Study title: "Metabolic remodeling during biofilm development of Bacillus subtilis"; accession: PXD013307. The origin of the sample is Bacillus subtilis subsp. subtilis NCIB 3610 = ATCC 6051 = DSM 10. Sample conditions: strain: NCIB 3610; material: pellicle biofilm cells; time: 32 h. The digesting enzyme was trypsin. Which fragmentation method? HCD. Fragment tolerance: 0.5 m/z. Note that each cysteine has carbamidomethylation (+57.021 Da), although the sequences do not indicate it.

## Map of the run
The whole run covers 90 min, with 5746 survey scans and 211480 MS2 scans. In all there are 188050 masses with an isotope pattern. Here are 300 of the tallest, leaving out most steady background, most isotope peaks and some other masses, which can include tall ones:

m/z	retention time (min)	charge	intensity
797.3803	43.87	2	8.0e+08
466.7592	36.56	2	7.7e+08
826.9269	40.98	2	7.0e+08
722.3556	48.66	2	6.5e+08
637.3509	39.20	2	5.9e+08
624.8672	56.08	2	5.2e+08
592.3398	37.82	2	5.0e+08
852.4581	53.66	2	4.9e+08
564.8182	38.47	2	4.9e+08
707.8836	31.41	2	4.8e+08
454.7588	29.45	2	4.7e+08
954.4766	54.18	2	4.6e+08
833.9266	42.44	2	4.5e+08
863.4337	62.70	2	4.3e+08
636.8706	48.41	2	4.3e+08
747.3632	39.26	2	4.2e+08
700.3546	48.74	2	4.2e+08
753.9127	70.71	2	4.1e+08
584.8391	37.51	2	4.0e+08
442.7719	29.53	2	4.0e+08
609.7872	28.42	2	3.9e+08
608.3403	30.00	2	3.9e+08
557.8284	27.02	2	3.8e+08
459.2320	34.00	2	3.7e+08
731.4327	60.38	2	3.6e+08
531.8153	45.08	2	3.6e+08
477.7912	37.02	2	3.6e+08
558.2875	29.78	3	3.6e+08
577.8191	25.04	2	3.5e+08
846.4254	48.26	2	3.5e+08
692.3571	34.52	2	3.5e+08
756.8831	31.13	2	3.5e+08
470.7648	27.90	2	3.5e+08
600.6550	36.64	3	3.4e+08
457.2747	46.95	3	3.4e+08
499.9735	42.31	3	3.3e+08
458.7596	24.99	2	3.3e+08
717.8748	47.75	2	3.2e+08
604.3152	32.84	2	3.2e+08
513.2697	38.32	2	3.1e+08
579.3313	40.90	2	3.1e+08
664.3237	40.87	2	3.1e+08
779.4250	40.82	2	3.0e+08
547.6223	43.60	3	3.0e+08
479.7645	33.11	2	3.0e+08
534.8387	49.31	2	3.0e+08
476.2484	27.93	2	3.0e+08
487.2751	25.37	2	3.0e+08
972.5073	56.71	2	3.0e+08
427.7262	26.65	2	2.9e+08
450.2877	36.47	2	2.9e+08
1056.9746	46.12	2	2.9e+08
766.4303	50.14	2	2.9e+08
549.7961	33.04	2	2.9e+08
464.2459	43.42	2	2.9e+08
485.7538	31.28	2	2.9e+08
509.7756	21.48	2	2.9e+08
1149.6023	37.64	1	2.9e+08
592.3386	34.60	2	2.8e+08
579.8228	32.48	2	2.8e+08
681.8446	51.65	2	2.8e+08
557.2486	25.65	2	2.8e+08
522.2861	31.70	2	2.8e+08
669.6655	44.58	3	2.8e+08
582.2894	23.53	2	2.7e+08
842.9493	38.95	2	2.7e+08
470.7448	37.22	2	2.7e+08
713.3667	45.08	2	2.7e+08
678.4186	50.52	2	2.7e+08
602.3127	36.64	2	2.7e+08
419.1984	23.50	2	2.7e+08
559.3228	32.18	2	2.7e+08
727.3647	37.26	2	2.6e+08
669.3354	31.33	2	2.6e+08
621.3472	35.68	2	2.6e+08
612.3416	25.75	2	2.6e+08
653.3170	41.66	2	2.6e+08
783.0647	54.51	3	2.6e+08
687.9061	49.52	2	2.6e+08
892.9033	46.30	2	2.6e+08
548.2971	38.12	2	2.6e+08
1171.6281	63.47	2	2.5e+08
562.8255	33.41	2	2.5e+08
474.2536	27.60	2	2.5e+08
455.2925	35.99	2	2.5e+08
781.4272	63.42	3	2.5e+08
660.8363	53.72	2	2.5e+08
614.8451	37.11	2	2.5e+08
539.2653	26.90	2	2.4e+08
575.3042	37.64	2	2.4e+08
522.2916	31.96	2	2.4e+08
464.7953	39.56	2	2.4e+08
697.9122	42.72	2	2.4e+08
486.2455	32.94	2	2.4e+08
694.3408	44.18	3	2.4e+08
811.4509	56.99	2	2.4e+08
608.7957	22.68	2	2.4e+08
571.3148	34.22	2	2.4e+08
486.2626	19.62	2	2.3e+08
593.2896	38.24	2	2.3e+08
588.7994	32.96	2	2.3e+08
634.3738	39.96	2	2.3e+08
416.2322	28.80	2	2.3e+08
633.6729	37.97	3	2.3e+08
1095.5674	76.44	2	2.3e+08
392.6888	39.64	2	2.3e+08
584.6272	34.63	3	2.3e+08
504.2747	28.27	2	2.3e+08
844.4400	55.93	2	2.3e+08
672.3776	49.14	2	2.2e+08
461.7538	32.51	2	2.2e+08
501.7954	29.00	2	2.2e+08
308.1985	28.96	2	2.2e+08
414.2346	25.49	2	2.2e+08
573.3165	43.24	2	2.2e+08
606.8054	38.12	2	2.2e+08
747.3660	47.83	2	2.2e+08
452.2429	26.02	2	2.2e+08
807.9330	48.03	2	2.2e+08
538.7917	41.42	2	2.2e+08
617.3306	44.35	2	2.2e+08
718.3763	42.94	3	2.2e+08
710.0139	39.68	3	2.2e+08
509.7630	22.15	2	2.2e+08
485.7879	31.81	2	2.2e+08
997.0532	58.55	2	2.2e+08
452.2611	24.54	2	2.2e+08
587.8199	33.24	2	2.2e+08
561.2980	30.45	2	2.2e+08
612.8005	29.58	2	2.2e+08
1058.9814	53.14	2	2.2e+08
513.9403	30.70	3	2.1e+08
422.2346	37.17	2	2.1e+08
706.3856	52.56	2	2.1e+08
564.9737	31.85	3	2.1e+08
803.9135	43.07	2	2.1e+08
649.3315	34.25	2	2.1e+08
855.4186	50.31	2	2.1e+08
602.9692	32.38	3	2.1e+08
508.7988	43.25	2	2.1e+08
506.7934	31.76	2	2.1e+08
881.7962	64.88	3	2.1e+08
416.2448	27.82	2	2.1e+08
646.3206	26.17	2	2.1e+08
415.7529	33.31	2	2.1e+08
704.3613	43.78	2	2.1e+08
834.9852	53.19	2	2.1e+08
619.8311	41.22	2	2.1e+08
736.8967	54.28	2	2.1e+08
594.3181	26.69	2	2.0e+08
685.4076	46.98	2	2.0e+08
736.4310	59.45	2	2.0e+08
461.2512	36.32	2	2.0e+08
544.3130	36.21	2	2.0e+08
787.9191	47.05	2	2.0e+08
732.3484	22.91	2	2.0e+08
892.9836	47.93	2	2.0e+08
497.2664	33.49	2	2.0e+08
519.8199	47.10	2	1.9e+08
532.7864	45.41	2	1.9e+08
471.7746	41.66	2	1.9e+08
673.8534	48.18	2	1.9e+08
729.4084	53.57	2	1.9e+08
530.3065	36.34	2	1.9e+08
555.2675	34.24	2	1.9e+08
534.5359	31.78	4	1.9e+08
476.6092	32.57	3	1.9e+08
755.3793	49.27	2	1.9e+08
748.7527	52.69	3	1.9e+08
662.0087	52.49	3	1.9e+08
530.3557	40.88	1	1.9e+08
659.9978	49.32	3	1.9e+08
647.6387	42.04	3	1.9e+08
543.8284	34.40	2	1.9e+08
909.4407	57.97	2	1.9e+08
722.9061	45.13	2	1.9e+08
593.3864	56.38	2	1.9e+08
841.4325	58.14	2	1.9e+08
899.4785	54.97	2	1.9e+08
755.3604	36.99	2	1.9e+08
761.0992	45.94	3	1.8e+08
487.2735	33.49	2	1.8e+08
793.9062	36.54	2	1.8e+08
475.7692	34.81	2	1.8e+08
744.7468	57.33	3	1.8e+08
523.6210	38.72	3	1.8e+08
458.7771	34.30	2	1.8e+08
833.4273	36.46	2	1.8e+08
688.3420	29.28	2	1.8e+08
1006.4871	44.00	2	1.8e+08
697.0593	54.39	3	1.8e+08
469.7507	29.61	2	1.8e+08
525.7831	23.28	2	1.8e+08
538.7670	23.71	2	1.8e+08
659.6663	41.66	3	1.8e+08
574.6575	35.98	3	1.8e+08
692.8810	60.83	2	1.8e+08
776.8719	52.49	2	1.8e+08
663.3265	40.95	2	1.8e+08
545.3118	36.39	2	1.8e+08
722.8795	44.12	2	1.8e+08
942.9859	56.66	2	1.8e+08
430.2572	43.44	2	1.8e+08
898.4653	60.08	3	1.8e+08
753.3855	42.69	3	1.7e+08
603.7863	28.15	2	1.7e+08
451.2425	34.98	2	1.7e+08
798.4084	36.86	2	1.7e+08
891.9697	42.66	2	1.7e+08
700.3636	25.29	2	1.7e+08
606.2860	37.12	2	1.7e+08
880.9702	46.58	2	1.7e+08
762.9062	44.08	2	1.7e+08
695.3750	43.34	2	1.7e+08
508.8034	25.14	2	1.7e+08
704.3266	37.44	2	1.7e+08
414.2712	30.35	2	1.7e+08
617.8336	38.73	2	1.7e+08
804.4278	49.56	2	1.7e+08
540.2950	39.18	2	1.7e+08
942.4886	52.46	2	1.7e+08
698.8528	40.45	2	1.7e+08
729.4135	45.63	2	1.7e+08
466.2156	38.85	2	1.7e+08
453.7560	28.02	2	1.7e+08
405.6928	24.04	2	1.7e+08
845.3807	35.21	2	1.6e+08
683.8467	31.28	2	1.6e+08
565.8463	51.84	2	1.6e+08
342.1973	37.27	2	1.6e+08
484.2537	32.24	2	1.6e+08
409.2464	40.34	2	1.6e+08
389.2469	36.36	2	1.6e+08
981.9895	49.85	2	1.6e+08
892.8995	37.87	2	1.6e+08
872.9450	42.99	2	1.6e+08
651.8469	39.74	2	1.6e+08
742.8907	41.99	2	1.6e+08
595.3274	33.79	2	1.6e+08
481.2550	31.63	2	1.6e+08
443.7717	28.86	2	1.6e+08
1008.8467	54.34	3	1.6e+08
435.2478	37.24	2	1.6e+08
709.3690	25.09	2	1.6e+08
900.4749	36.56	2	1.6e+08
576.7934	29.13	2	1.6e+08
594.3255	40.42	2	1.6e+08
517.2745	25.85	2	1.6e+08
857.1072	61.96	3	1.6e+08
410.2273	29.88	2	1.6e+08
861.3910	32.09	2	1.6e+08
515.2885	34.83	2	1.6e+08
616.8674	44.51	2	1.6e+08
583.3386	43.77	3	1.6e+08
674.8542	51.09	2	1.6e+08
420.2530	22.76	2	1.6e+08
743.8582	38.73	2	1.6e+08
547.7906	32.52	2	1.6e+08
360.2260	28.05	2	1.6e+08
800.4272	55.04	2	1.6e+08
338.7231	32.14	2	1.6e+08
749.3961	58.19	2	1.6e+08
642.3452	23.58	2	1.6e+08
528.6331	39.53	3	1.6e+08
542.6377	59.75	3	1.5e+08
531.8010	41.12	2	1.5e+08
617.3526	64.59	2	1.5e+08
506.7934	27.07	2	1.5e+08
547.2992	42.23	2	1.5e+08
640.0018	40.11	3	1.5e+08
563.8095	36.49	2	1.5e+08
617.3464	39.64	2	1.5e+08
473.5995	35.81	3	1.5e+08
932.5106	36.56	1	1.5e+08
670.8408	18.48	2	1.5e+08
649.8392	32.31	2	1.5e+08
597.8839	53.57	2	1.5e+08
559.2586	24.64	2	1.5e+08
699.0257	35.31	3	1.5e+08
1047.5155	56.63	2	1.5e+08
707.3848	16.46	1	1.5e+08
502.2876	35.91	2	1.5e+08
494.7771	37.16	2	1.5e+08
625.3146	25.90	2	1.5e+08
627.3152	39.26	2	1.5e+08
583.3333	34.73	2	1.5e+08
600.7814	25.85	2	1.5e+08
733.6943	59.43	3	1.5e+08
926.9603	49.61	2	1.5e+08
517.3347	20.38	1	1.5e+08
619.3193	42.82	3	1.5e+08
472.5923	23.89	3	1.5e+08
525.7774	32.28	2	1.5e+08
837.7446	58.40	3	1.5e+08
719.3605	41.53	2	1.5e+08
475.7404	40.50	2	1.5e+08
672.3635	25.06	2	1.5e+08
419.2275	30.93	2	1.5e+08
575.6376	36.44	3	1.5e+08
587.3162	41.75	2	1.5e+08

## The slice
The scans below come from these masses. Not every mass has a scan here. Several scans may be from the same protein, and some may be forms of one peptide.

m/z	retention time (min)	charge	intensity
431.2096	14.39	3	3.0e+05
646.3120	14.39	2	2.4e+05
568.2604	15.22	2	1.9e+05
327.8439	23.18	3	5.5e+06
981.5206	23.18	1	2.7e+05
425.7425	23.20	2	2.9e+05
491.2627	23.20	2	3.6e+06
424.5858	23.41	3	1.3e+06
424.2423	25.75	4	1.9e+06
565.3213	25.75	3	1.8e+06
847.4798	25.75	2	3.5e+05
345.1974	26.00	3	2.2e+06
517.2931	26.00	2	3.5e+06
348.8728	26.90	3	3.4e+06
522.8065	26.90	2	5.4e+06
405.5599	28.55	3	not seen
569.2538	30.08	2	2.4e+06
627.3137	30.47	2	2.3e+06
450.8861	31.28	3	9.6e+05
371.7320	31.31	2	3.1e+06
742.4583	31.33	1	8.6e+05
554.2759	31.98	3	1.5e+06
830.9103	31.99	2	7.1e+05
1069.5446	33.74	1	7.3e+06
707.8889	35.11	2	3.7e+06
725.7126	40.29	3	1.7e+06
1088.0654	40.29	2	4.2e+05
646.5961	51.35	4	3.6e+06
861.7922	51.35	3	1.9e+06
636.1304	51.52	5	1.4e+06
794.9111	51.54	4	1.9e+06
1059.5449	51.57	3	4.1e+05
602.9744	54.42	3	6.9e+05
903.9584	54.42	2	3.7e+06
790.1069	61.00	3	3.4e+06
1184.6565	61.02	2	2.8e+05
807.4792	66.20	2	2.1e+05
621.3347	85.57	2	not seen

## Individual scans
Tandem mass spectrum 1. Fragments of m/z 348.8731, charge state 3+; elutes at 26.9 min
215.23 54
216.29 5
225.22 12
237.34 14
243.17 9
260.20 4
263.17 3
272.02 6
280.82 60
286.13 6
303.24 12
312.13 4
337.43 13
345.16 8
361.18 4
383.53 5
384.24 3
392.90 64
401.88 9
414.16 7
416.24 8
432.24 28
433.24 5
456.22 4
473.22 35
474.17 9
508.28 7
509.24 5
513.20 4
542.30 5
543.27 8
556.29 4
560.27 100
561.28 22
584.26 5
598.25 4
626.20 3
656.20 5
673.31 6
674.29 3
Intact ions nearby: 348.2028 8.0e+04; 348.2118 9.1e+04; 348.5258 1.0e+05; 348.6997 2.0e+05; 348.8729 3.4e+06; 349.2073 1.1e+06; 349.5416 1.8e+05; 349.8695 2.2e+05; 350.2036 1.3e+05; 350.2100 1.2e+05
Potential peptides:
#1 EIEISGIRK (confidence 0.99)
From: Probable N-acetyl-LL-diaminopimelate aminotransferase (dapX, P16524)
Fragment ions: 225.22 (y6^3+), 237.34 (y4^2+), 243.17 (b2 or b4^2+), 280.82 (y5^2+), 286.13 (y2-NH3), 303.24 (y2), 337.43 (y6^2+), 392.90 (y7-H2O^2+), 401.88 (y7^2+), 416.24 (y3), 456.22 (y4-NH3), 473.22 (y4), 474.17 (y4 isotope), 542.30 (y5-H2O), 543.27 (y5-NH3), 560.27 (y5), 561.28 (y5 isotope), 673.31 (y6), 674.29 (y6 isotope)

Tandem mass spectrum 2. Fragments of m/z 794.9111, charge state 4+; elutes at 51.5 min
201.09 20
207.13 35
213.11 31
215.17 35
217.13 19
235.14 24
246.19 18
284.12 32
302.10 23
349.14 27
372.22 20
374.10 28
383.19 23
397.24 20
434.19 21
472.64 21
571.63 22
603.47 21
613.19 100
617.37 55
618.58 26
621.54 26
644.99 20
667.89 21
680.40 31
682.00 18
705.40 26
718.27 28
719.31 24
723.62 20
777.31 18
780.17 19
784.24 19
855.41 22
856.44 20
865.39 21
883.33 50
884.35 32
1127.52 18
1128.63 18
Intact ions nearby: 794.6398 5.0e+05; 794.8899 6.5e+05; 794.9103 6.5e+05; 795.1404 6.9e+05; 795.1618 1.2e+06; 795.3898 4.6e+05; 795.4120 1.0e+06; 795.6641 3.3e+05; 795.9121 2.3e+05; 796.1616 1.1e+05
Potential peptides:
#1 FSNLVAQHEDVISLTIGQPDFFTPHHVK (confidence 0.90)
From: Probable N-acetyl-LL-diaminopimelate aminotransferase (dapX, P16524)
Fragment ions: 207.13 (a2), 217.13 (b2-H2O), 235.14 (b2), 246.19 (y2), 349.14 (b3), 383.19 (y3), 434.19 (a4), 617.37 (y5), 705.40 (y12^2+), 718.27 (y6), 777.31 (b14^2+), 865.39 (y7), 1127.52 (y9)

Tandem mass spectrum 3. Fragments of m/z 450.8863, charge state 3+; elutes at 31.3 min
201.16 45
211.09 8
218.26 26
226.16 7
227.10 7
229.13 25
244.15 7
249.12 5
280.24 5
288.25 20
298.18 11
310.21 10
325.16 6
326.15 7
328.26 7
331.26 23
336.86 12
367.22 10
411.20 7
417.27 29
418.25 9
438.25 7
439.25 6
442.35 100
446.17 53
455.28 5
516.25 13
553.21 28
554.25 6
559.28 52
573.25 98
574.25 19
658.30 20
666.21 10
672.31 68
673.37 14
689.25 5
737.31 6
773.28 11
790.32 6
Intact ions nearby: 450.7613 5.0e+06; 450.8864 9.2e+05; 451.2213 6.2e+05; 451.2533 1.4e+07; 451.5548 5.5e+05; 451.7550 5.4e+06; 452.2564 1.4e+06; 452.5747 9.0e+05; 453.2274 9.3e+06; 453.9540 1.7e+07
Potential peptides: none found

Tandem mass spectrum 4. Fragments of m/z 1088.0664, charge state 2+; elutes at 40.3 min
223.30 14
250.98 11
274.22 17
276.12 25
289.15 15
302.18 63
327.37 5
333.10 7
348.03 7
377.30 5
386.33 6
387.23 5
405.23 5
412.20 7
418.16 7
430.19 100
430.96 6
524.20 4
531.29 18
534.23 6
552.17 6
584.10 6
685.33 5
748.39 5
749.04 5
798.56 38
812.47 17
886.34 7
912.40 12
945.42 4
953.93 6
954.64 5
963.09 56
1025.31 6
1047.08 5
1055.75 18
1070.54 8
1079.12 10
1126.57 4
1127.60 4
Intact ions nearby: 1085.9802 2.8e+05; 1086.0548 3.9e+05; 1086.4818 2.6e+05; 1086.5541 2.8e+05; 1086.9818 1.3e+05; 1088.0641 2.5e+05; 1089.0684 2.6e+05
Potential peptides:
#1 SYPGFKPGTNTINPAVIEGGR (confidence 0.99)
From: N-formyl-4-amino-5-aminomethyl-2-methylpyrimidine deformylase (ylmB, O31724)
Fragment ions: 250.98 (b2), 289.15 (y3), 348.03 (b3), 377.30 (a4), 405.23 (b4), 418.16 (y4), 524.20 (a5), 531.29 (y5), 534.23 (b5-H2O), 552.17 (b5), 748.39 (y15^2+), 798.56 (y8), 812.47 (y16^2+), 912.40 (y9), 963.09 (y19^2+), 1025.31 (y10), 1079.12 (parent-H2O^2+), 1126.57 (y11)

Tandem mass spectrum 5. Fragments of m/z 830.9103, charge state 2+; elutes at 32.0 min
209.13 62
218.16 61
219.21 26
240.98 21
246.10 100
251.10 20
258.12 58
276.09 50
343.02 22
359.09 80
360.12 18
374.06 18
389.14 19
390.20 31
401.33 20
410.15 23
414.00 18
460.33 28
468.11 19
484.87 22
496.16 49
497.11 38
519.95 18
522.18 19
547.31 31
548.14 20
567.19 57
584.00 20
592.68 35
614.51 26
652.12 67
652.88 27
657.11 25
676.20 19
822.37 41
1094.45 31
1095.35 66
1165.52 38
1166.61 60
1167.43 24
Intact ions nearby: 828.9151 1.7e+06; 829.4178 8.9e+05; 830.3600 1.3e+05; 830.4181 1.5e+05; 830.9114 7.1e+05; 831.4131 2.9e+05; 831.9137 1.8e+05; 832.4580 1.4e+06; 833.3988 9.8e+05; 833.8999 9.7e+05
Potential peptides:
#1 NMIHAGGGTFGASAIEK (confidence 0.99)
From: N-formyl-4-amino-5-aminomethyl-2-methylpyrimidine deformylase (ylmB, O31724)
Fragment ions: 218.16 (a2), 246.10 (b2), 258.12 (y2-H2O), 276.09 (y2), 359.09 (b3), 360.12 (b3 isotope), 389.14 (y3), 460.33 (y4), 468.11 (a4), 496.16 (b4), 522.18 (b11^2+), 547.31 (y5), 567.19 (b5), 652.12 (y14^2+), 822.37 (y8), 1094.45 (y12), 1165.52 (y13)

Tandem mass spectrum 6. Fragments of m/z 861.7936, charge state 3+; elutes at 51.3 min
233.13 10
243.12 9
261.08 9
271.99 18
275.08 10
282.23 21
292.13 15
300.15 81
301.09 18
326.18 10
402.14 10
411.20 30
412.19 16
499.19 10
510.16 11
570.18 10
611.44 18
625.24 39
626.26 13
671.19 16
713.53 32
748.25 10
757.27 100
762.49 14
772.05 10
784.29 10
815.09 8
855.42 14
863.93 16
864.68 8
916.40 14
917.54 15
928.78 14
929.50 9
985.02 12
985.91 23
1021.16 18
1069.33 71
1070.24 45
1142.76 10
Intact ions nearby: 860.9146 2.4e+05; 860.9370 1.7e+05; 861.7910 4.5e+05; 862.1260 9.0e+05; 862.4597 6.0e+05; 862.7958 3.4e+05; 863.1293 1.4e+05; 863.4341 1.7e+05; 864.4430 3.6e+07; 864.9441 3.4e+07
Potential peptides:
#1 GEIFPALEVDPGHPGVLALTASHQK (confidence 0.99)
From: N-formyl-4-amino-5-aminomethyl-2-methylpyrimidine deformylase (ylmB, O31724)
Fragment ions: 271.99 (a3), 275.08 (y2), 282.23 (b3-H2O), 300.15 (b3), 499.19 (y4), 570.18 (y5), 611.44 (y12^2+), 671.19 (y6), 713.53 (y21^3+), 757.27 (y15^2+), 784.29 (y7), 855.42 (y8), 863.93 (y17^2+), 928.78 (y18^2+), 985.02 (y19^2+), 1069.33 (y21^2+), 1142.76 (y22^2+)

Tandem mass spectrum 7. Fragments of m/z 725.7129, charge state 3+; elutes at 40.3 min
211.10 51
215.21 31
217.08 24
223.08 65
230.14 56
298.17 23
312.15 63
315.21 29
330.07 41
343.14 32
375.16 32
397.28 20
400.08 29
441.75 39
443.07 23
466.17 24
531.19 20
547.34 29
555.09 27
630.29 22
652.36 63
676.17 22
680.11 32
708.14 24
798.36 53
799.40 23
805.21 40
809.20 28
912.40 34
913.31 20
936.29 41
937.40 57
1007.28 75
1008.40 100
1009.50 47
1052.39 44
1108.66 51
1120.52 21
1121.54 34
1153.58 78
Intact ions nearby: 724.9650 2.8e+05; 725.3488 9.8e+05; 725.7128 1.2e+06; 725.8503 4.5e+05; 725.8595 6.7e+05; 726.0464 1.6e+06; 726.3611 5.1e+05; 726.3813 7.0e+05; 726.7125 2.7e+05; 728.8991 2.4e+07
Same neutral mass as scan 4, at another charge and at about the same time. Shared peaks include scan 4's y5, y8 and y9.
Potential peptides:
#1 SYPGFKPGTNTINPAVIEGGR (confidence 0.90)
From: N-formyl-4-amino-5-aminomethyl-2-methylpyrimidine deformylase (ylmB, O31724)
Fragment ions: 223.08 (a2), 330.07 (b3-H2O), 400.08 (y4-H2O or y8^2+), 531.19 (y5), 555.09 (y11-H2O^2+ or y11-NH3^2+), 630.29 (y6), 680.11 (b6), 798.36 (y8), 799.40 (y8 isotope), 912.40 (y9), 913.31 (y9 isotope)

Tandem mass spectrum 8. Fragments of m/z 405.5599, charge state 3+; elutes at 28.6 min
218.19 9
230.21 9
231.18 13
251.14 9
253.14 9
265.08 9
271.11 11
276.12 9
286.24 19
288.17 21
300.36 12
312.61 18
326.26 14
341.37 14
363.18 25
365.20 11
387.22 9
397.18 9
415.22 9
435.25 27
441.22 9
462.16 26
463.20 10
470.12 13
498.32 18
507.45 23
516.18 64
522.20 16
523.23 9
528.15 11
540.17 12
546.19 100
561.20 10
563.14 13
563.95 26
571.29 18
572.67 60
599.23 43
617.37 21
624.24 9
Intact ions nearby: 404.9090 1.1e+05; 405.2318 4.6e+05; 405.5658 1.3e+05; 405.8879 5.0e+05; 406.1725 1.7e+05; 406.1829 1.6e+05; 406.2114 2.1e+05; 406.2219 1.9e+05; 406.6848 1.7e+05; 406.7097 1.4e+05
Potential peptides: unknown

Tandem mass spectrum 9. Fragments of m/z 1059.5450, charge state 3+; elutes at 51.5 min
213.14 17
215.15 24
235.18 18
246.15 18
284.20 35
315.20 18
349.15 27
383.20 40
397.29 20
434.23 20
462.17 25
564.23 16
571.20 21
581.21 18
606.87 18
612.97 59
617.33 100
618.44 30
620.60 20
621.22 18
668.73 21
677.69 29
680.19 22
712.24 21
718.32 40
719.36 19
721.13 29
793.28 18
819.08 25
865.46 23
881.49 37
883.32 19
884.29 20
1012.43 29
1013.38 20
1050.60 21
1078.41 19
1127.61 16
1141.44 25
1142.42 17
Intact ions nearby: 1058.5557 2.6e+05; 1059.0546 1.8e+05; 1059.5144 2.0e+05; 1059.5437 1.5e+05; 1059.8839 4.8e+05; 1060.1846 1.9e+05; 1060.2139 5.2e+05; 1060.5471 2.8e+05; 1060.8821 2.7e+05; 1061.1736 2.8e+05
The same neutral mass as scan 2, at another charge and at about the same time. Shared peaks include that scan's b2, b3, y2, y3, y5, y6, y7 and y9.
Potential peptides:
#1 FSNLVAQHEDVISLTIGQPDFFTPHHVK (confidence 0.99)
From: Probable N-acetyl-LL-diaminopimelate aminotransferase (dapX, P16524)
Fragment ions: 235.18 (b2), 246.15 (y2), 349.15 (b3), 383.20 (y3), 434.23 (a4), 462.17 (b4), 564.23 (y9^2+), 571.20 (b10^2+), 612.97 (y10^2+), 617.33 (y5), 618.44 (y5 isotope), 621.22 (b11^2+), 718.32 (y6), 719.36 (y6 isotope), 721.13 (b13^2+), 819.08 (b15-H2O^2+), 865.46 (y7), 884.29 (b16^2+), 1012.43 (y8), 1013.38 (y8 isotope), 1127.61 (y9), 1141.44 (b10), 1142.42 (b10 isotope)

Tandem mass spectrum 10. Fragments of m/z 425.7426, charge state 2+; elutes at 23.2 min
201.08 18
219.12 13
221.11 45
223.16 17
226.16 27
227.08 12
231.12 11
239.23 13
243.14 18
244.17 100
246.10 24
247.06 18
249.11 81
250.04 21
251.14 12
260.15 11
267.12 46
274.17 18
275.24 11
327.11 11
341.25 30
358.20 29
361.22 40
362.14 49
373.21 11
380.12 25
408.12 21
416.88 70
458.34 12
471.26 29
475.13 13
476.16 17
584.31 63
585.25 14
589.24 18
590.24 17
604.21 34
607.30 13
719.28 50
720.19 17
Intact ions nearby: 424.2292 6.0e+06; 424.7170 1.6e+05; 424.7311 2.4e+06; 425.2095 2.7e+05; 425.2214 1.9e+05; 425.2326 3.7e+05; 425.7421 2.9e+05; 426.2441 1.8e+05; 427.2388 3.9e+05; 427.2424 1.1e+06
Potential peptides:
#1 EHLLNPK (confidence 0.95)
From: Probable N-acetyl-LL-diaminopimelate aminotransferase (dapX, P16524)
Fragment ions: 226.16 (y2-H2O), 244.17 (y2), 249.11 (b2-H2O), 267.12 (b2), 358.20 (y3), 361.22 (y6^2+), 362.14 (b3-H2O), 380.12 (b3), 416.88 (parent-H2O^2+), 471.26 (y4), 584.31 (y5), 585.25 (y5 isotope), 589.24 (b5-H2O), 607.30 (b5)

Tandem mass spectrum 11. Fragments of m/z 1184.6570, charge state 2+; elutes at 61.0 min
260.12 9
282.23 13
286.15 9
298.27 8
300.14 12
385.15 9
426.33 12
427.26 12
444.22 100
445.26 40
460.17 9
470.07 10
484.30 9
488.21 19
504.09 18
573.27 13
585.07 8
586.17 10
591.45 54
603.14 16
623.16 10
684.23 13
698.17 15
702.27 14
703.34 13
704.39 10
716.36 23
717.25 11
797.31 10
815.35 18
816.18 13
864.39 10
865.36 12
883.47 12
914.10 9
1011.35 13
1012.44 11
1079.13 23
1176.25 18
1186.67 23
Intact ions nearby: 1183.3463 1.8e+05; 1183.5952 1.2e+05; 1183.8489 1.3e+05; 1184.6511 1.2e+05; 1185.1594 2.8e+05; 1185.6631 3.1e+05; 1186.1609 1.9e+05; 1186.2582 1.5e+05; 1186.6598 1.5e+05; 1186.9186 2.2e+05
Potential peptides:
#1 LVSMGLDVVKPSGAFYIFPSIK (confidence 0.90)
From: Probable N-acetyl-LL-diaminopimelate aminotransferase (dapX, P16524)
Fragment ions: 260.12 (y2), 282.23 (b3-H2O), 300.14 (b3), 426.33 (y4-H2O), 427.26 (y4-NH3), 444.22 (y4), 445.26 (y4 isotope), 460.17 (a5), 488.21 (b5), 573.27 (a6 or y5-H2O), 591.45 (y5), 704.39 (y6), 716.36 (b7), 717.25 (b7 isotope), 797.31 (b8-H2O), 815.35 (b8)

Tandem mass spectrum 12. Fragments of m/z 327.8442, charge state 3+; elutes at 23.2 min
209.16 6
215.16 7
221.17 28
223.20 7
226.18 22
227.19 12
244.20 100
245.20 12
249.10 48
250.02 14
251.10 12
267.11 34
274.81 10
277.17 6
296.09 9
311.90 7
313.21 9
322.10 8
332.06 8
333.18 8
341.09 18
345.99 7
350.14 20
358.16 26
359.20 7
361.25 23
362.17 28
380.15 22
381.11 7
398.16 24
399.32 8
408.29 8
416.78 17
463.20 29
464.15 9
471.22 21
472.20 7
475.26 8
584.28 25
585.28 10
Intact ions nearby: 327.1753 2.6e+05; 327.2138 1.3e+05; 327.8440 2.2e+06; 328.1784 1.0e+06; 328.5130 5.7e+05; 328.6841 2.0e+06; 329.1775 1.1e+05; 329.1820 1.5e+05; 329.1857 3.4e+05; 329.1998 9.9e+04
Relative to scan 10, this peptide measures about 131.04 Da heavier. Shared peaks include scan 10's y2, y3, y4 and y5. Moved by the same mass: that scan's b2 to 398.16 (b3 here).
Potential peptides:
#1 MEHLLNPK (confidence 0.99)
From: Probable N-acetyl-LL-diaminopimelate aminotransferase (dapX, P16524)
Fragment ions: 244.20 (y2), 322.10 (parent-H2O^3+), 358.16 (y3), 359.20 (y3 isotope), 380.15 (b3-H2O), 381.11 (b3-H2O isotope), 398.16 (b3), 399.32 (b3 isotope), 471.22 (y4), 472.20 (y4 isotope), 584.28 (y5), 585.28 (y5 isotope)

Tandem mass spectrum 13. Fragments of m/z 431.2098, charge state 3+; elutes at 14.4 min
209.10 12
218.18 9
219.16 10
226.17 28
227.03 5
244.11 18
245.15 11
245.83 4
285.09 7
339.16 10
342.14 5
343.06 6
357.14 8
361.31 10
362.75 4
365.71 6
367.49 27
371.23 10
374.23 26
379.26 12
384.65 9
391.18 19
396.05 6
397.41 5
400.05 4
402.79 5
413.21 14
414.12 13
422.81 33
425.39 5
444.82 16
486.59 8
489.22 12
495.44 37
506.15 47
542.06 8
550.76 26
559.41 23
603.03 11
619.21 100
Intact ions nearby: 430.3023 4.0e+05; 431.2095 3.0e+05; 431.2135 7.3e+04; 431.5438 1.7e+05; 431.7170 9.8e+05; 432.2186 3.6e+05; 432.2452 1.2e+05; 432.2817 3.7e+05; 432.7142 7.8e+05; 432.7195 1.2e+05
Potential peptides:
#1 SSQTFHDGTRR (confidence 0.99)
From: N-formyl-4-amino-5-aminomethyl-2-methylpyrimidine deformylase (ylmB, O31724)
Fragment ions: 285.09 (b3-H2O), 371.23 (y6^2+), 425.39 (parent-H2O^3+), 444.82 (y7^2+), 489.22 (y4), 495.44 (y8^2+), 559.41 (b10^2+ or y9^2+), 603.03 (y10^2+)

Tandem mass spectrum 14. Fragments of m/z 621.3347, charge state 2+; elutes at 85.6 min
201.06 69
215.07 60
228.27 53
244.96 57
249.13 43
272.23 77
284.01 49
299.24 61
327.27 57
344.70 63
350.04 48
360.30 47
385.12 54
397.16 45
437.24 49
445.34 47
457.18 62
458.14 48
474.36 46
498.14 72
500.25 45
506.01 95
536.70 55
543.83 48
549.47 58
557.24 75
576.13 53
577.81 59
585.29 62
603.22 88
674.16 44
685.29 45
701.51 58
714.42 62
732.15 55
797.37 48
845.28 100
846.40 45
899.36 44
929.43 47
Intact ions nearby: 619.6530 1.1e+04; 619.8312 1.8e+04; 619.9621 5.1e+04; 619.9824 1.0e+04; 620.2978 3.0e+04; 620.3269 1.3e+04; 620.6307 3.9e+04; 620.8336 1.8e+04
Potential peptides: no peptide assigned

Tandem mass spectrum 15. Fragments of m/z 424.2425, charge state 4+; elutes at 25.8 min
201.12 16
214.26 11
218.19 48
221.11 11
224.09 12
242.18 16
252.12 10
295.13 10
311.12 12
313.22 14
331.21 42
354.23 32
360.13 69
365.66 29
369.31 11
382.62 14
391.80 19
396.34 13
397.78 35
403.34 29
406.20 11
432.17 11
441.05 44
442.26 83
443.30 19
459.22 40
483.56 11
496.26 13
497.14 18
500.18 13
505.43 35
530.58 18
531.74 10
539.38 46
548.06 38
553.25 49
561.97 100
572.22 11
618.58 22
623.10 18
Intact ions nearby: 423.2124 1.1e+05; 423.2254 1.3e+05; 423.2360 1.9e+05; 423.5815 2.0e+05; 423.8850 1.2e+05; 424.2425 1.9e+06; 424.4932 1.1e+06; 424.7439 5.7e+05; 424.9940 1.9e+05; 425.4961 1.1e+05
Potential peptides:
#1 KVEEHKEELIQLAK (confidence 0.99)
From: N-formyl-4-amino-5-aminomethyl-2-methylpyrimidine deformylase (ylmB, O31724)
Fragment ions: 201.12 (y2-NH3), 218.19 (y2), 313.22 (y3-H2O), 331.21 (y3), 459.22 (y4), 505.43 (b8^2+), 561.97 (b9^2+), 572.22 (y5), 618.58 (b10^2+), 623.10 (b5)

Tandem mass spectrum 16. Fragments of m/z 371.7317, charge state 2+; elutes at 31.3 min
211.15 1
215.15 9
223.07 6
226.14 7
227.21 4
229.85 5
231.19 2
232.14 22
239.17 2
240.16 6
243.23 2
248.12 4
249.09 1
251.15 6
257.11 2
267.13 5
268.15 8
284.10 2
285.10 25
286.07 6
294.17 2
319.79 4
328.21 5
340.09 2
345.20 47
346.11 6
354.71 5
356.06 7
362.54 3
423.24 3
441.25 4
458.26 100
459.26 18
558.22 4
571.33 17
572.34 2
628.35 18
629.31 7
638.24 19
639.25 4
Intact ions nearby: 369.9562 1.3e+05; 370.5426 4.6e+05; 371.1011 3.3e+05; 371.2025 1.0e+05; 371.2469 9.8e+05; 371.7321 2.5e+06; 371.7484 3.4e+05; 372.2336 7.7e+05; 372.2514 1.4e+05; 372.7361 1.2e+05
Potential peptides:
#1 NGLLIGR (confidence 0.99)
From: N-formyl-4-amino-5-aminomethyl-2-methylpyrimidine deformylase (ylmB, O31724)
Fragment ions: 215.15 (y2-NH3), 232.14 (y2), 257.11 (a3), 267.13 (b3-H2O), 268.15 (b3-NH3), 285.10 (b3), 328.21 (y3-NH3), 345.20 (y3), 441.25 (y4-NH3), 458.26 (y4), 459.26 (y4 isotope), 571.33 (y5), 572.34 (y5 isotope), 628.35 (y6), 629.31 (y6 isotope)

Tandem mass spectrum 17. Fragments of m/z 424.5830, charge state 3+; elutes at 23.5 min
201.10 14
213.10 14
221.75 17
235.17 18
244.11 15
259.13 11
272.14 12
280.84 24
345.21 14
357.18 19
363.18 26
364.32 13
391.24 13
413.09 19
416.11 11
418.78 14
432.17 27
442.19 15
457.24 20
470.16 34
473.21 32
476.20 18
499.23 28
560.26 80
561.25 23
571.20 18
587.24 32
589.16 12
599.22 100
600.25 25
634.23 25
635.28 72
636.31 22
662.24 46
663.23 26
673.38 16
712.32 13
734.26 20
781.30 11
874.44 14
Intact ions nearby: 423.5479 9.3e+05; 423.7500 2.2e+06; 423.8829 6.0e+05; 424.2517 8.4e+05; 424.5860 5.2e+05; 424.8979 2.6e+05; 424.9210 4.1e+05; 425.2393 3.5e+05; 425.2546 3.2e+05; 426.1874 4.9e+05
Against scan 1, this peptide measures about 227.13 Da heavier. Recurring here: that scan's y3, y4, y5, y5^2+ and y6.
Potential peptides:
#1 AREIEISGIRK (confidence 0.90)
From: Probable N-acetyl-LL-diaminopimelate aminotransferase (dapX, P16524)
Fragment ions: 280.84 (y5^2+), 357.18 (b3 or b6^2+), 391.24 (b7-H2O^2+), 416.11 (y3), 418.78 (parent-H2O^3+), 442.19 (a4), 470.16 (b4), 473.21 (y4), 476.20 (b9-H2O^2+), 560.26 (y5), 561.25 (y5 isotope), 599.22 (b5), 600.25 (b5 isotope), 673.38 (y6), 712.32 (b6), 781.30 (b7-H2O)

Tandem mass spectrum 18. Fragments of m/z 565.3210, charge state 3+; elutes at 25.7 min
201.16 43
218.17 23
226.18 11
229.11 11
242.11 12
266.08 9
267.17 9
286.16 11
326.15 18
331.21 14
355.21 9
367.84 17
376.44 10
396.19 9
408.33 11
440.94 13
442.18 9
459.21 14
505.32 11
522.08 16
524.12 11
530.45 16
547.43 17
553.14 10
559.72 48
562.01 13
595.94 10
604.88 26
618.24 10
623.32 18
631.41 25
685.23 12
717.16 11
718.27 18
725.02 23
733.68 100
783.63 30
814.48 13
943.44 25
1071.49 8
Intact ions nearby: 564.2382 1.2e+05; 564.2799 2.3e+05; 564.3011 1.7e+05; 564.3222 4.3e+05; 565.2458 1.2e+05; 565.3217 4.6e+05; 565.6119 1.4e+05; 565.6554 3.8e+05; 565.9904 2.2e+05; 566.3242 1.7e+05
Same neutral mass as scan 15, at another charge and at about the same time. Shared peaks include that scan's b5, b8^2+, b9^2+, b10^2+, y2, y3 and y4.
Potential peptides:
#1 KVEEHKEELIQLAK (confidence 0.99)
From: N-formyl-4-amino-5-aminomethyl-2-methylpyrimidine deformylase (ylmB, O31724)
Fragment ions: 201.16 (y2-NH3), 218.17 (y2), 331.21 (y3), 376.44 (b6^2+), 440.94 (b7^2+), 459.21 (y4), 505.32 (b8^2+), 559.72 (parent-H2O^3+), 562.01 (b9^2+), 595.94 (y10-H2O^2+), 604.88 (y10^2+), 618.24 (b10^2+), 623.32 (b5), 725.02 (y12-H2O^2+), 733.68 (y12^2+), 783.63 (y13^2+), 814.48 (y7), 943.44 (y8), 1071.49 (y9)

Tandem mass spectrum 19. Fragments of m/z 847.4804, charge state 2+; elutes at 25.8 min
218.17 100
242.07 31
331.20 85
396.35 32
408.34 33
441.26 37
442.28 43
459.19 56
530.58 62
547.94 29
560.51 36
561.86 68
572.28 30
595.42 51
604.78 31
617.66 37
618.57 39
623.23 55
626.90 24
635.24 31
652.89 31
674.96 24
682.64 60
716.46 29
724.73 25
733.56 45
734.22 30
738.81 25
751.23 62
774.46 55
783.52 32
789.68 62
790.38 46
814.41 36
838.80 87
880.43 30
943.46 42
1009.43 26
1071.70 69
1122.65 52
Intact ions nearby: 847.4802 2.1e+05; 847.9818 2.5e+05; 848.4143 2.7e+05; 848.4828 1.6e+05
Same neutral mass as scan 18, in a different charge state and at about the same time. Recurring here: that scan's y2, y3, y4, y7, y8, y9, y10^2+ and y13^2+.
Potential peptides:
#1 KVEEHKEELIQLAK (confidence 0.99)
From: N-formyl-4-amino-5-aminomethyl-2-methylpyrimidine deformylase (ylmB, O31724)
Fragment ions: 218.17 (y2), 331.20 (y3), 441.26 (y4-H2O), 459.19 (y4), 561.86 (b9^2+), 572.28 (y5), 604.78 (y10^2+), 623.23 (b5), 724.73 (y12-H2O^2+), 734.22 (b6-NH3), 738.81 (b12^2+), 751.23 (b6), 774.46 (b13^2+ or y13-H2O^2+), 783.52 (y13^2+), 814.41 (y7), 880.43 (b7), 943.46 (y8), 1009.43 (b8), 1071.70 (y9), 1122.65 (b9)

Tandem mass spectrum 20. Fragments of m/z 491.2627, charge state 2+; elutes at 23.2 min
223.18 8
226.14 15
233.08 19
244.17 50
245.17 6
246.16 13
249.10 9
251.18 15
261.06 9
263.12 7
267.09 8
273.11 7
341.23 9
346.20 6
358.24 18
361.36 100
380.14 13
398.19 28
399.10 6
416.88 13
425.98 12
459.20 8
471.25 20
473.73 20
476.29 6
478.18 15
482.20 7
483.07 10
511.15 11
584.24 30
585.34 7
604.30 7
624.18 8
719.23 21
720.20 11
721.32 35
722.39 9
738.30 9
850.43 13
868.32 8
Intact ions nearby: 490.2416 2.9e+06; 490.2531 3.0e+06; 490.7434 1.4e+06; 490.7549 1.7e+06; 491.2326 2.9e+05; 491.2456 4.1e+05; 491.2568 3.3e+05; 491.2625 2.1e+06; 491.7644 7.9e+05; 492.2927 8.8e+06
The same neutral mass as scan 12, at another charge and at about the same time. Recurring here: that scan's b3, y2, y3, y4 and y5.
Potential peptides:
#1 MEHLLNPK (confidence 0.99)
From: Probable N-acetyl-LL-diaminopimelate aminotransferase (dapX, P16524)
Fragment ions: 226.14 (y2-H2O), 233.08 (a2), 244.17 (y2), 261.06 (b2), 341.23 (y3-NH3), 358.24 (y3), 361.36 (y6^2+), 380.14 (b3-H2O), 398.19 (b3), 399.10 (b3 isotope), 416.88 (y7-H2O^2+), 425.98 (y7^2+), 471.25 (y4), 482.20 (parent-H2O^2+), 511.15 (b4), 584.24 (y5), 585.34 (y5 isotope), 624.18 (b5), 721.32 (y6), 722.39 (y6 isotope), 738.30 (b6), 850.43 (y7)

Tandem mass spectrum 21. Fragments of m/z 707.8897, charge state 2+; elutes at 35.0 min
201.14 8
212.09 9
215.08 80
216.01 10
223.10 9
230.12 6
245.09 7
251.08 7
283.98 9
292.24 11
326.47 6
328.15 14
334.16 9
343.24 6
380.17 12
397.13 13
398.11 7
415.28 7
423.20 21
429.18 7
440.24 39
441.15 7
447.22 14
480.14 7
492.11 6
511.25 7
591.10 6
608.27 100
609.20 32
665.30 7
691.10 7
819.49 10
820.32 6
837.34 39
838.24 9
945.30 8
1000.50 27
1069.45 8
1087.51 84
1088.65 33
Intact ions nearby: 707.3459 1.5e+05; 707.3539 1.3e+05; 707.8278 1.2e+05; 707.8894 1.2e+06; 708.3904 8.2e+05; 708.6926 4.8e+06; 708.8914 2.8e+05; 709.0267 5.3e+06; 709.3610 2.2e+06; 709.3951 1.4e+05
Potential peptides:
#1 TLISYQTPAPPAR (confidence 0.99)
From: N-formyl-4-amino-5-aminomethyl-2-methylpyrimidine deformylase (ylmB, O31724)
Fragment ions: 215.08 (b2), 328.15 (b3), 343.24 (y3), 397.13 (b4-H2O), 415.28 (b4), 423.20 (y4-NH3), 440.24 (y4), 441.15 (y4 isotope), 511.25 (y5), 608.27 (y6), 609.20 (y6 isotope), 819.49 (y8-H2O), 837.34 (y8), 838.24 (y8 isotope), 1000.50 (y9), 1069.45 (y10-H2O), 1087.51 (y10), 1088.65 (y10 isotope)

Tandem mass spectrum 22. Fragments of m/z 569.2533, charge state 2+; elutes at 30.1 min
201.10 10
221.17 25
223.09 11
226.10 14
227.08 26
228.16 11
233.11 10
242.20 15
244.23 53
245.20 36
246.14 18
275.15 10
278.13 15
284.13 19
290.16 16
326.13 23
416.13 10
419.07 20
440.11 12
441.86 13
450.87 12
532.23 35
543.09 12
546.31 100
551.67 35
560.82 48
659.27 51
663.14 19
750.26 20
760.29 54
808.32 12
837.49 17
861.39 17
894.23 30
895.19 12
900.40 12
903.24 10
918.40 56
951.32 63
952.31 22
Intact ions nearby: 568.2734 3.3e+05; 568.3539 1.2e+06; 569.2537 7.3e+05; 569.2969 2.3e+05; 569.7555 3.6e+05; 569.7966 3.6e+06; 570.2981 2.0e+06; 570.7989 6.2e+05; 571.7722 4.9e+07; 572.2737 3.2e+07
Potential peptides:
#1 WGGSSMIEDR (confidence 0.99)
From: N-formyl-4-amino-5-aminomethyl-2-methylpyrimidine deformylase (ylmB, O31724)
Fragment ions: 226.10 (b2-H2O), 244.23 (b2), 290.16 (y2), 419.07 (y3), 532.23 (y4), 663.14 (y5), 750.26 (y6), 837.49 (y7), 894.23 (y8), 895.19 (y8 isotope), 951.32 (y9), 952.31 (y9 isotope)

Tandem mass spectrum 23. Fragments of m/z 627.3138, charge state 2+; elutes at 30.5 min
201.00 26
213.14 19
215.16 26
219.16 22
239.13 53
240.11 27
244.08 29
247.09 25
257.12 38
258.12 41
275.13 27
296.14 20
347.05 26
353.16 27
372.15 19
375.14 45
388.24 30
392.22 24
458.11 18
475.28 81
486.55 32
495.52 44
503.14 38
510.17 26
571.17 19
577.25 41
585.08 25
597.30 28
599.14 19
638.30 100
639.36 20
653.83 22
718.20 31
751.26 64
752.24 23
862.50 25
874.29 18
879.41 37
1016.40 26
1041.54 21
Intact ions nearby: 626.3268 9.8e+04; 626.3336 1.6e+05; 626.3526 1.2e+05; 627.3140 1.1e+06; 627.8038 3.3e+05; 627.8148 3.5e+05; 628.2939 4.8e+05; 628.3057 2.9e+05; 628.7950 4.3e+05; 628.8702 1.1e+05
Potential peptides:
#1 MDQQIYSLQK (confidence 0.99)
From: N-formyl-4-amino-5-aminomethyl-2-methylpyrimidine deformylase (ylmB, O31724)
Fragment ions: 219.16 (a2), 247.09 (b2), 257.12 (y2-H2O), 258.12 (y2-NH3), 275.13 (y2), 347.05 (a3), 375.14 (b3), 388.24 (y3), 475.28 (y4), 503.14 (b4), 599.14 (b5-NH3), 638.30 (y5), 639.36 (y5 isotope), 751.26 (y6), 752.24 (y6 isotope), 862.50 (y7-NH3), 879.41 (y7)

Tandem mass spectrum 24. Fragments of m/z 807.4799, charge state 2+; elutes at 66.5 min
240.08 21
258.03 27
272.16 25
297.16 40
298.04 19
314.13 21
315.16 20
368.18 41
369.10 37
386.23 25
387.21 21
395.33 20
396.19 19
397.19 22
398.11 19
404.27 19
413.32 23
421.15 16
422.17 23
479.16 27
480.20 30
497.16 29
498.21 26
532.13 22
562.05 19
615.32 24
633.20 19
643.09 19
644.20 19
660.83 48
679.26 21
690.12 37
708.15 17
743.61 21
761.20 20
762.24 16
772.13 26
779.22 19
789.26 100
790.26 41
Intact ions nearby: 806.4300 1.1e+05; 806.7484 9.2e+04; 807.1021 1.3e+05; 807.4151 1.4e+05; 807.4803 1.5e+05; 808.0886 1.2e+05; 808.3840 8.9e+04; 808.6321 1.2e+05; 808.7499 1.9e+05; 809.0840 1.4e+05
Potential peptides: unassigned

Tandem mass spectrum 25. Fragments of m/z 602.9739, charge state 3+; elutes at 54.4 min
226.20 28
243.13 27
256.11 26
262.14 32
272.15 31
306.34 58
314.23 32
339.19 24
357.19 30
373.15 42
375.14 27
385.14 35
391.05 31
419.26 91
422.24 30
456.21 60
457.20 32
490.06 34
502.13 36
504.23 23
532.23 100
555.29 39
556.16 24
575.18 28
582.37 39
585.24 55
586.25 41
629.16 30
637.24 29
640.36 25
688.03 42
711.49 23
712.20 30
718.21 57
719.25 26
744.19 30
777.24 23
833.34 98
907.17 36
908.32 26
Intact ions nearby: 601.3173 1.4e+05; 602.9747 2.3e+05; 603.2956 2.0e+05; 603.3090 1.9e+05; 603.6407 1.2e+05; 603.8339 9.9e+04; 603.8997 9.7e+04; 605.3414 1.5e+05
Potential peptides:
#1 AALEAVTNGFDDALIMR (confidence 0.99)
From: Probable N-acetyl-LL-diaminopimelate aminotransferase (dapX, P16524)
Fragment ions: 256.11 (b3), 357.19 (a4), 385.14 (b4), 419.26 (y3), 456.21 (b5), 532.23 (y4), 555.29 (b6), 629.16 (b13-H2O^2+), 712.20 (y13^2+), 718.21 (y6), 719.25 (y6 isotope), 833.34 (y7)

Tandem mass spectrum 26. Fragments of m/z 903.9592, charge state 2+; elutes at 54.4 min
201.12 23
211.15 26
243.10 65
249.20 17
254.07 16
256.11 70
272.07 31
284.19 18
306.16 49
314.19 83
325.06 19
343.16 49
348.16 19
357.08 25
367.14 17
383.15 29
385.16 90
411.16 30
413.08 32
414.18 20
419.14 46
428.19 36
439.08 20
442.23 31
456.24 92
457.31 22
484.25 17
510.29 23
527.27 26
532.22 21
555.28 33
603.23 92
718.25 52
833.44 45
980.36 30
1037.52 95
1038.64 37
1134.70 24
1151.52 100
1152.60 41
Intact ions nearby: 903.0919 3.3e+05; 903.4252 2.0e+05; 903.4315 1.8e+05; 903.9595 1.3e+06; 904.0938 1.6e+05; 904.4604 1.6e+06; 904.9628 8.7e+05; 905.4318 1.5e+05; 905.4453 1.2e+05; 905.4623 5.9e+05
The same neutral mass as scan 25, in a different charge state and at about the same time. Recurring here: scan 25's b3, b4, b5, b6, y3, y4, y6 and y7.
Potential peptides:
#1 AALEAVTNGFDDALIMR (confidence 0.99)
From: Probable N-acetyl-LL-diaminopimelate aminotransferase (dapX, P16524)
Fragment ions: 256.11 (b3), 306.16 (y2), 357.08 (a4), 367.14 (b4-H2O), 385.16 (b4), 419.14 (y3), 428.19 (a5), 456.24 (b5), 457.31 (b5 isotope), 510.29 (y9-H2O^2+), 527.27 (a6), 532.22 (y4), 555.28 (b6), 603.23 (y5), 718.25 (y6), 833.44 (y7), 980.36 (y8), 1037.52 (y9), 1038.64 (y9 isotope), 1151.52 (y10), 1152.60 (y10 isotope)

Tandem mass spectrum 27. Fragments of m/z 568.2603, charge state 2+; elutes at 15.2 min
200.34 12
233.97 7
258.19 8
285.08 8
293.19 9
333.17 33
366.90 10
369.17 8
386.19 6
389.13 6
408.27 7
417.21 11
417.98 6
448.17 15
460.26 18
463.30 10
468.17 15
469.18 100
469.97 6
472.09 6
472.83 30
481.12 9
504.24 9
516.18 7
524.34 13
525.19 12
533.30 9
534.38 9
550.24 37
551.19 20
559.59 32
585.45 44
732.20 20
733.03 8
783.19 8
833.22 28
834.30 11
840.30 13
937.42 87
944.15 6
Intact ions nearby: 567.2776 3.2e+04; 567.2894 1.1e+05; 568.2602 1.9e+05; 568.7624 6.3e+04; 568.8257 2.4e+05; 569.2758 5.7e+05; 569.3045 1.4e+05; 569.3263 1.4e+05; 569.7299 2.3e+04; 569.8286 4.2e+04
Against scan 13, this peptide measures about 156.10 Da lighter. Shifted by that mass, divided by the ion's charge: scan 13's y4 to 333.17 (y3 here), y6^2+ to 293.19 (y5^2+ here), y7^2+ to 366.90 (y6^2+ here), y8^2+ to 417.21 (y7^2+ here).
Potential peptides:
#1 SSQTFHDGTR (confidence 0.99)
From: N-formyl-4-amino-5-aminomethyl-2-methylpyrimidine deformylase (ylmB, O31724)
Fragment ions: 258.19 (y2-H2O), 285.08 (b3-H2O), 293.19 (y5^2+), 333.17 (y3), 366.90 (y6^2+), 386.19 (b4-H2O), 408.27 (y7-H2O^2+), 417.21 (y7^2+), 448.17 (y4), 481.12 (y8^2+ or b9^2+), 533.30 (b5-H2O), 559.59 (parent-H2O^2+), 585.45 (y5), 732.20 (y6), 733.03 (y6 isotope), 833.22 (y7), 834.30 (y7 isotope)

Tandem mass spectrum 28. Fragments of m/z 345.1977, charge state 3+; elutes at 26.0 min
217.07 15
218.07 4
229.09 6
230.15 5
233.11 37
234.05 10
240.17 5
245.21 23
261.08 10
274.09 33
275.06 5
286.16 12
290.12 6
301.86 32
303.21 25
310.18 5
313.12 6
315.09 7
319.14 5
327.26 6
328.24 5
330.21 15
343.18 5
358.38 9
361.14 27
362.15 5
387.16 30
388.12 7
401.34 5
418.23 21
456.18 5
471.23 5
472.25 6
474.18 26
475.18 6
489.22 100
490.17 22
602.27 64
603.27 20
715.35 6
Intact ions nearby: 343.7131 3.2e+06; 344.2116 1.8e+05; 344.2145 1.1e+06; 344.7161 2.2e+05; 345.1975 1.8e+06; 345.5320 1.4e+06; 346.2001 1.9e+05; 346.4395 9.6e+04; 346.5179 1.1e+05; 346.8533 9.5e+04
Potential peptides:
#1 GNFIIADRK (confidence 0.90)
From: Glycine betaine/carnitine/choline transport system permease protein OpuCD (opuCD, O34742)
Fragment ions: 217.07 (b4^2+), 245.21 (y4^2+), 286.16 (y2-NH3), 301.86 (y5^2+), 303.21 (y2), 319.14 (b3), 358.38 (y6^2+), 418.23 (y3), 489.22 (y4), 490.17 (y4 isotope), 602.27 (y5), 603.27 (y5 isotope), 715.35 (y6)

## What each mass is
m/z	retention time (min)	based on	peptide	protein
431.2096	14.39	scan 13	SSQTFHDGTRR	ylmB
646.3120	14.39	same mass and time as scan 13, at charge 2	SSQTFHDGTRR	ylmB
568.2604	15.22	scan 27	SSQTFHDGTR	ylmB
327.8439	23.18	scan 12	MEHLLNPK	dapX
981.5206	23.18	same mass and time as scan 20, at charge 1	MEHLLNPK	dapX
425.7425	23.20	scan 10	EHLLNPK	dapX
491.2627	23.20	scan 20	MEHLLNPK	dapX
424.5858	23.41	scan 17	AREIEISGIRK	dapX
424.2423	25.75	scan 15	KVEEHKEELIQLAK	ylmB
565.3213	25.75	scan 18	KVEEHKEELIQLAK	ylmB
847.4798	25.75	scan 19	KVEEHKEELIQLAK	ylmB
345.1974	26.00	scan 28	GNFIIADRK	opuCD
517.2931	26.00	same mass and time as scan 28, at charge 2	GNFIIADRK	opuCD
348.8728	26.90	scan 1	EIEISGIRK	dapX
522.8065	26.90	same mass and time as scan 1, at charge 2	EIEISGIRK	dapX
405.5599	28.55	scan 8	unassigned	-
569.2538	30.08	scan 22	WGGSSMIEDR	ylmB
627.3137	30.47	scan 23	MDQQIYSLQK	ylmB
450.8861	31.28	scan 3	unassigned	-
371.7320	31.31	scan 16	NGLLIGR	ylmB
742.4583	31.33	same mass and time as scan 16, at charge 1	NGLLIGR	ylmB
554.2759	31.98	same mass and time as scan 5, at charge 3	NMIHAGGGTFGASAIEK	ylmB
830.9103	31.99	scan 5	NMIHAGGGTFGASAIEK	ylmB
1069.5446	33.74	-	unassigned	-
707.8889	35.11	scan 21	TLISYQTPAPPAR	ylmB
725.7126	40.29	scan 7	SYPGFKPGTNTINPAVIEGGR	ylmB
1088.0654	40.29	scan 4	SYPGFKPGTNTINPAVIEGGR	ylmB
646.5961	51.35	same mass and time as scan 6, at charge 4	GEIFPALEVDPGHPGVLALTASHQK	ylmB
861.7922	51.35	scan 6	GEIFPALEVDPGHPGVLALTASHQK	ylmB
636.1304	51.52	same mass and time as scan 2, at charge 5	FSNLVAQHEDVISLTIGQPDFFTPHHVK	dapX
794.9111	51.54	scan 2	FSNLVAQHEDVISLTIGQPDFFTPHHVK	dapX
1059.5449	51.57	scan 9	FSNLVAQHEDVISLTIGQPDFFTPHHVK	dapX
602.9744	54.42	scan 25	AALEAVTNGFDDALIMR	dapX
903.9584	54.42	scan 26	AALEAVTNGFDDALIMR	dapX
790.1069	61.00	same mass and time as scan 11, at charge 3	LVSMGLDVVKPSGAFYIFPSIK	dapX
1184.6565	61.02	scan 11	LVSMGLDVVKPSGAFYIFPSIK	dapX
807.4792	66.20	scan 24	unassigned	-
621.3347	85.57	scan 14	unassigned	-

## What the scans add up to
- Scans 1, 2, 9, 10, 11, 12, 17, 20, 25 and 26: 7 peptides of Probable N-acetyl-LL-diaminopimelate aminotransferase (dapX, P16524). These scans cover residues 1-47, 271-287 and 301-322 of its 393 residues.
- Scans 4, 5, 6, 7, 13, 15, 16, 18, 19, 21, 22, 23 and 27: 10 peptides of N-formyl-4-amino-5-aminomethyl-2-methylpyrimidine deformylase (ylmB, O31724). These scans cover residues 1-37, 112-118, 201-228, 248-268 and 321-355 of its 426 residues.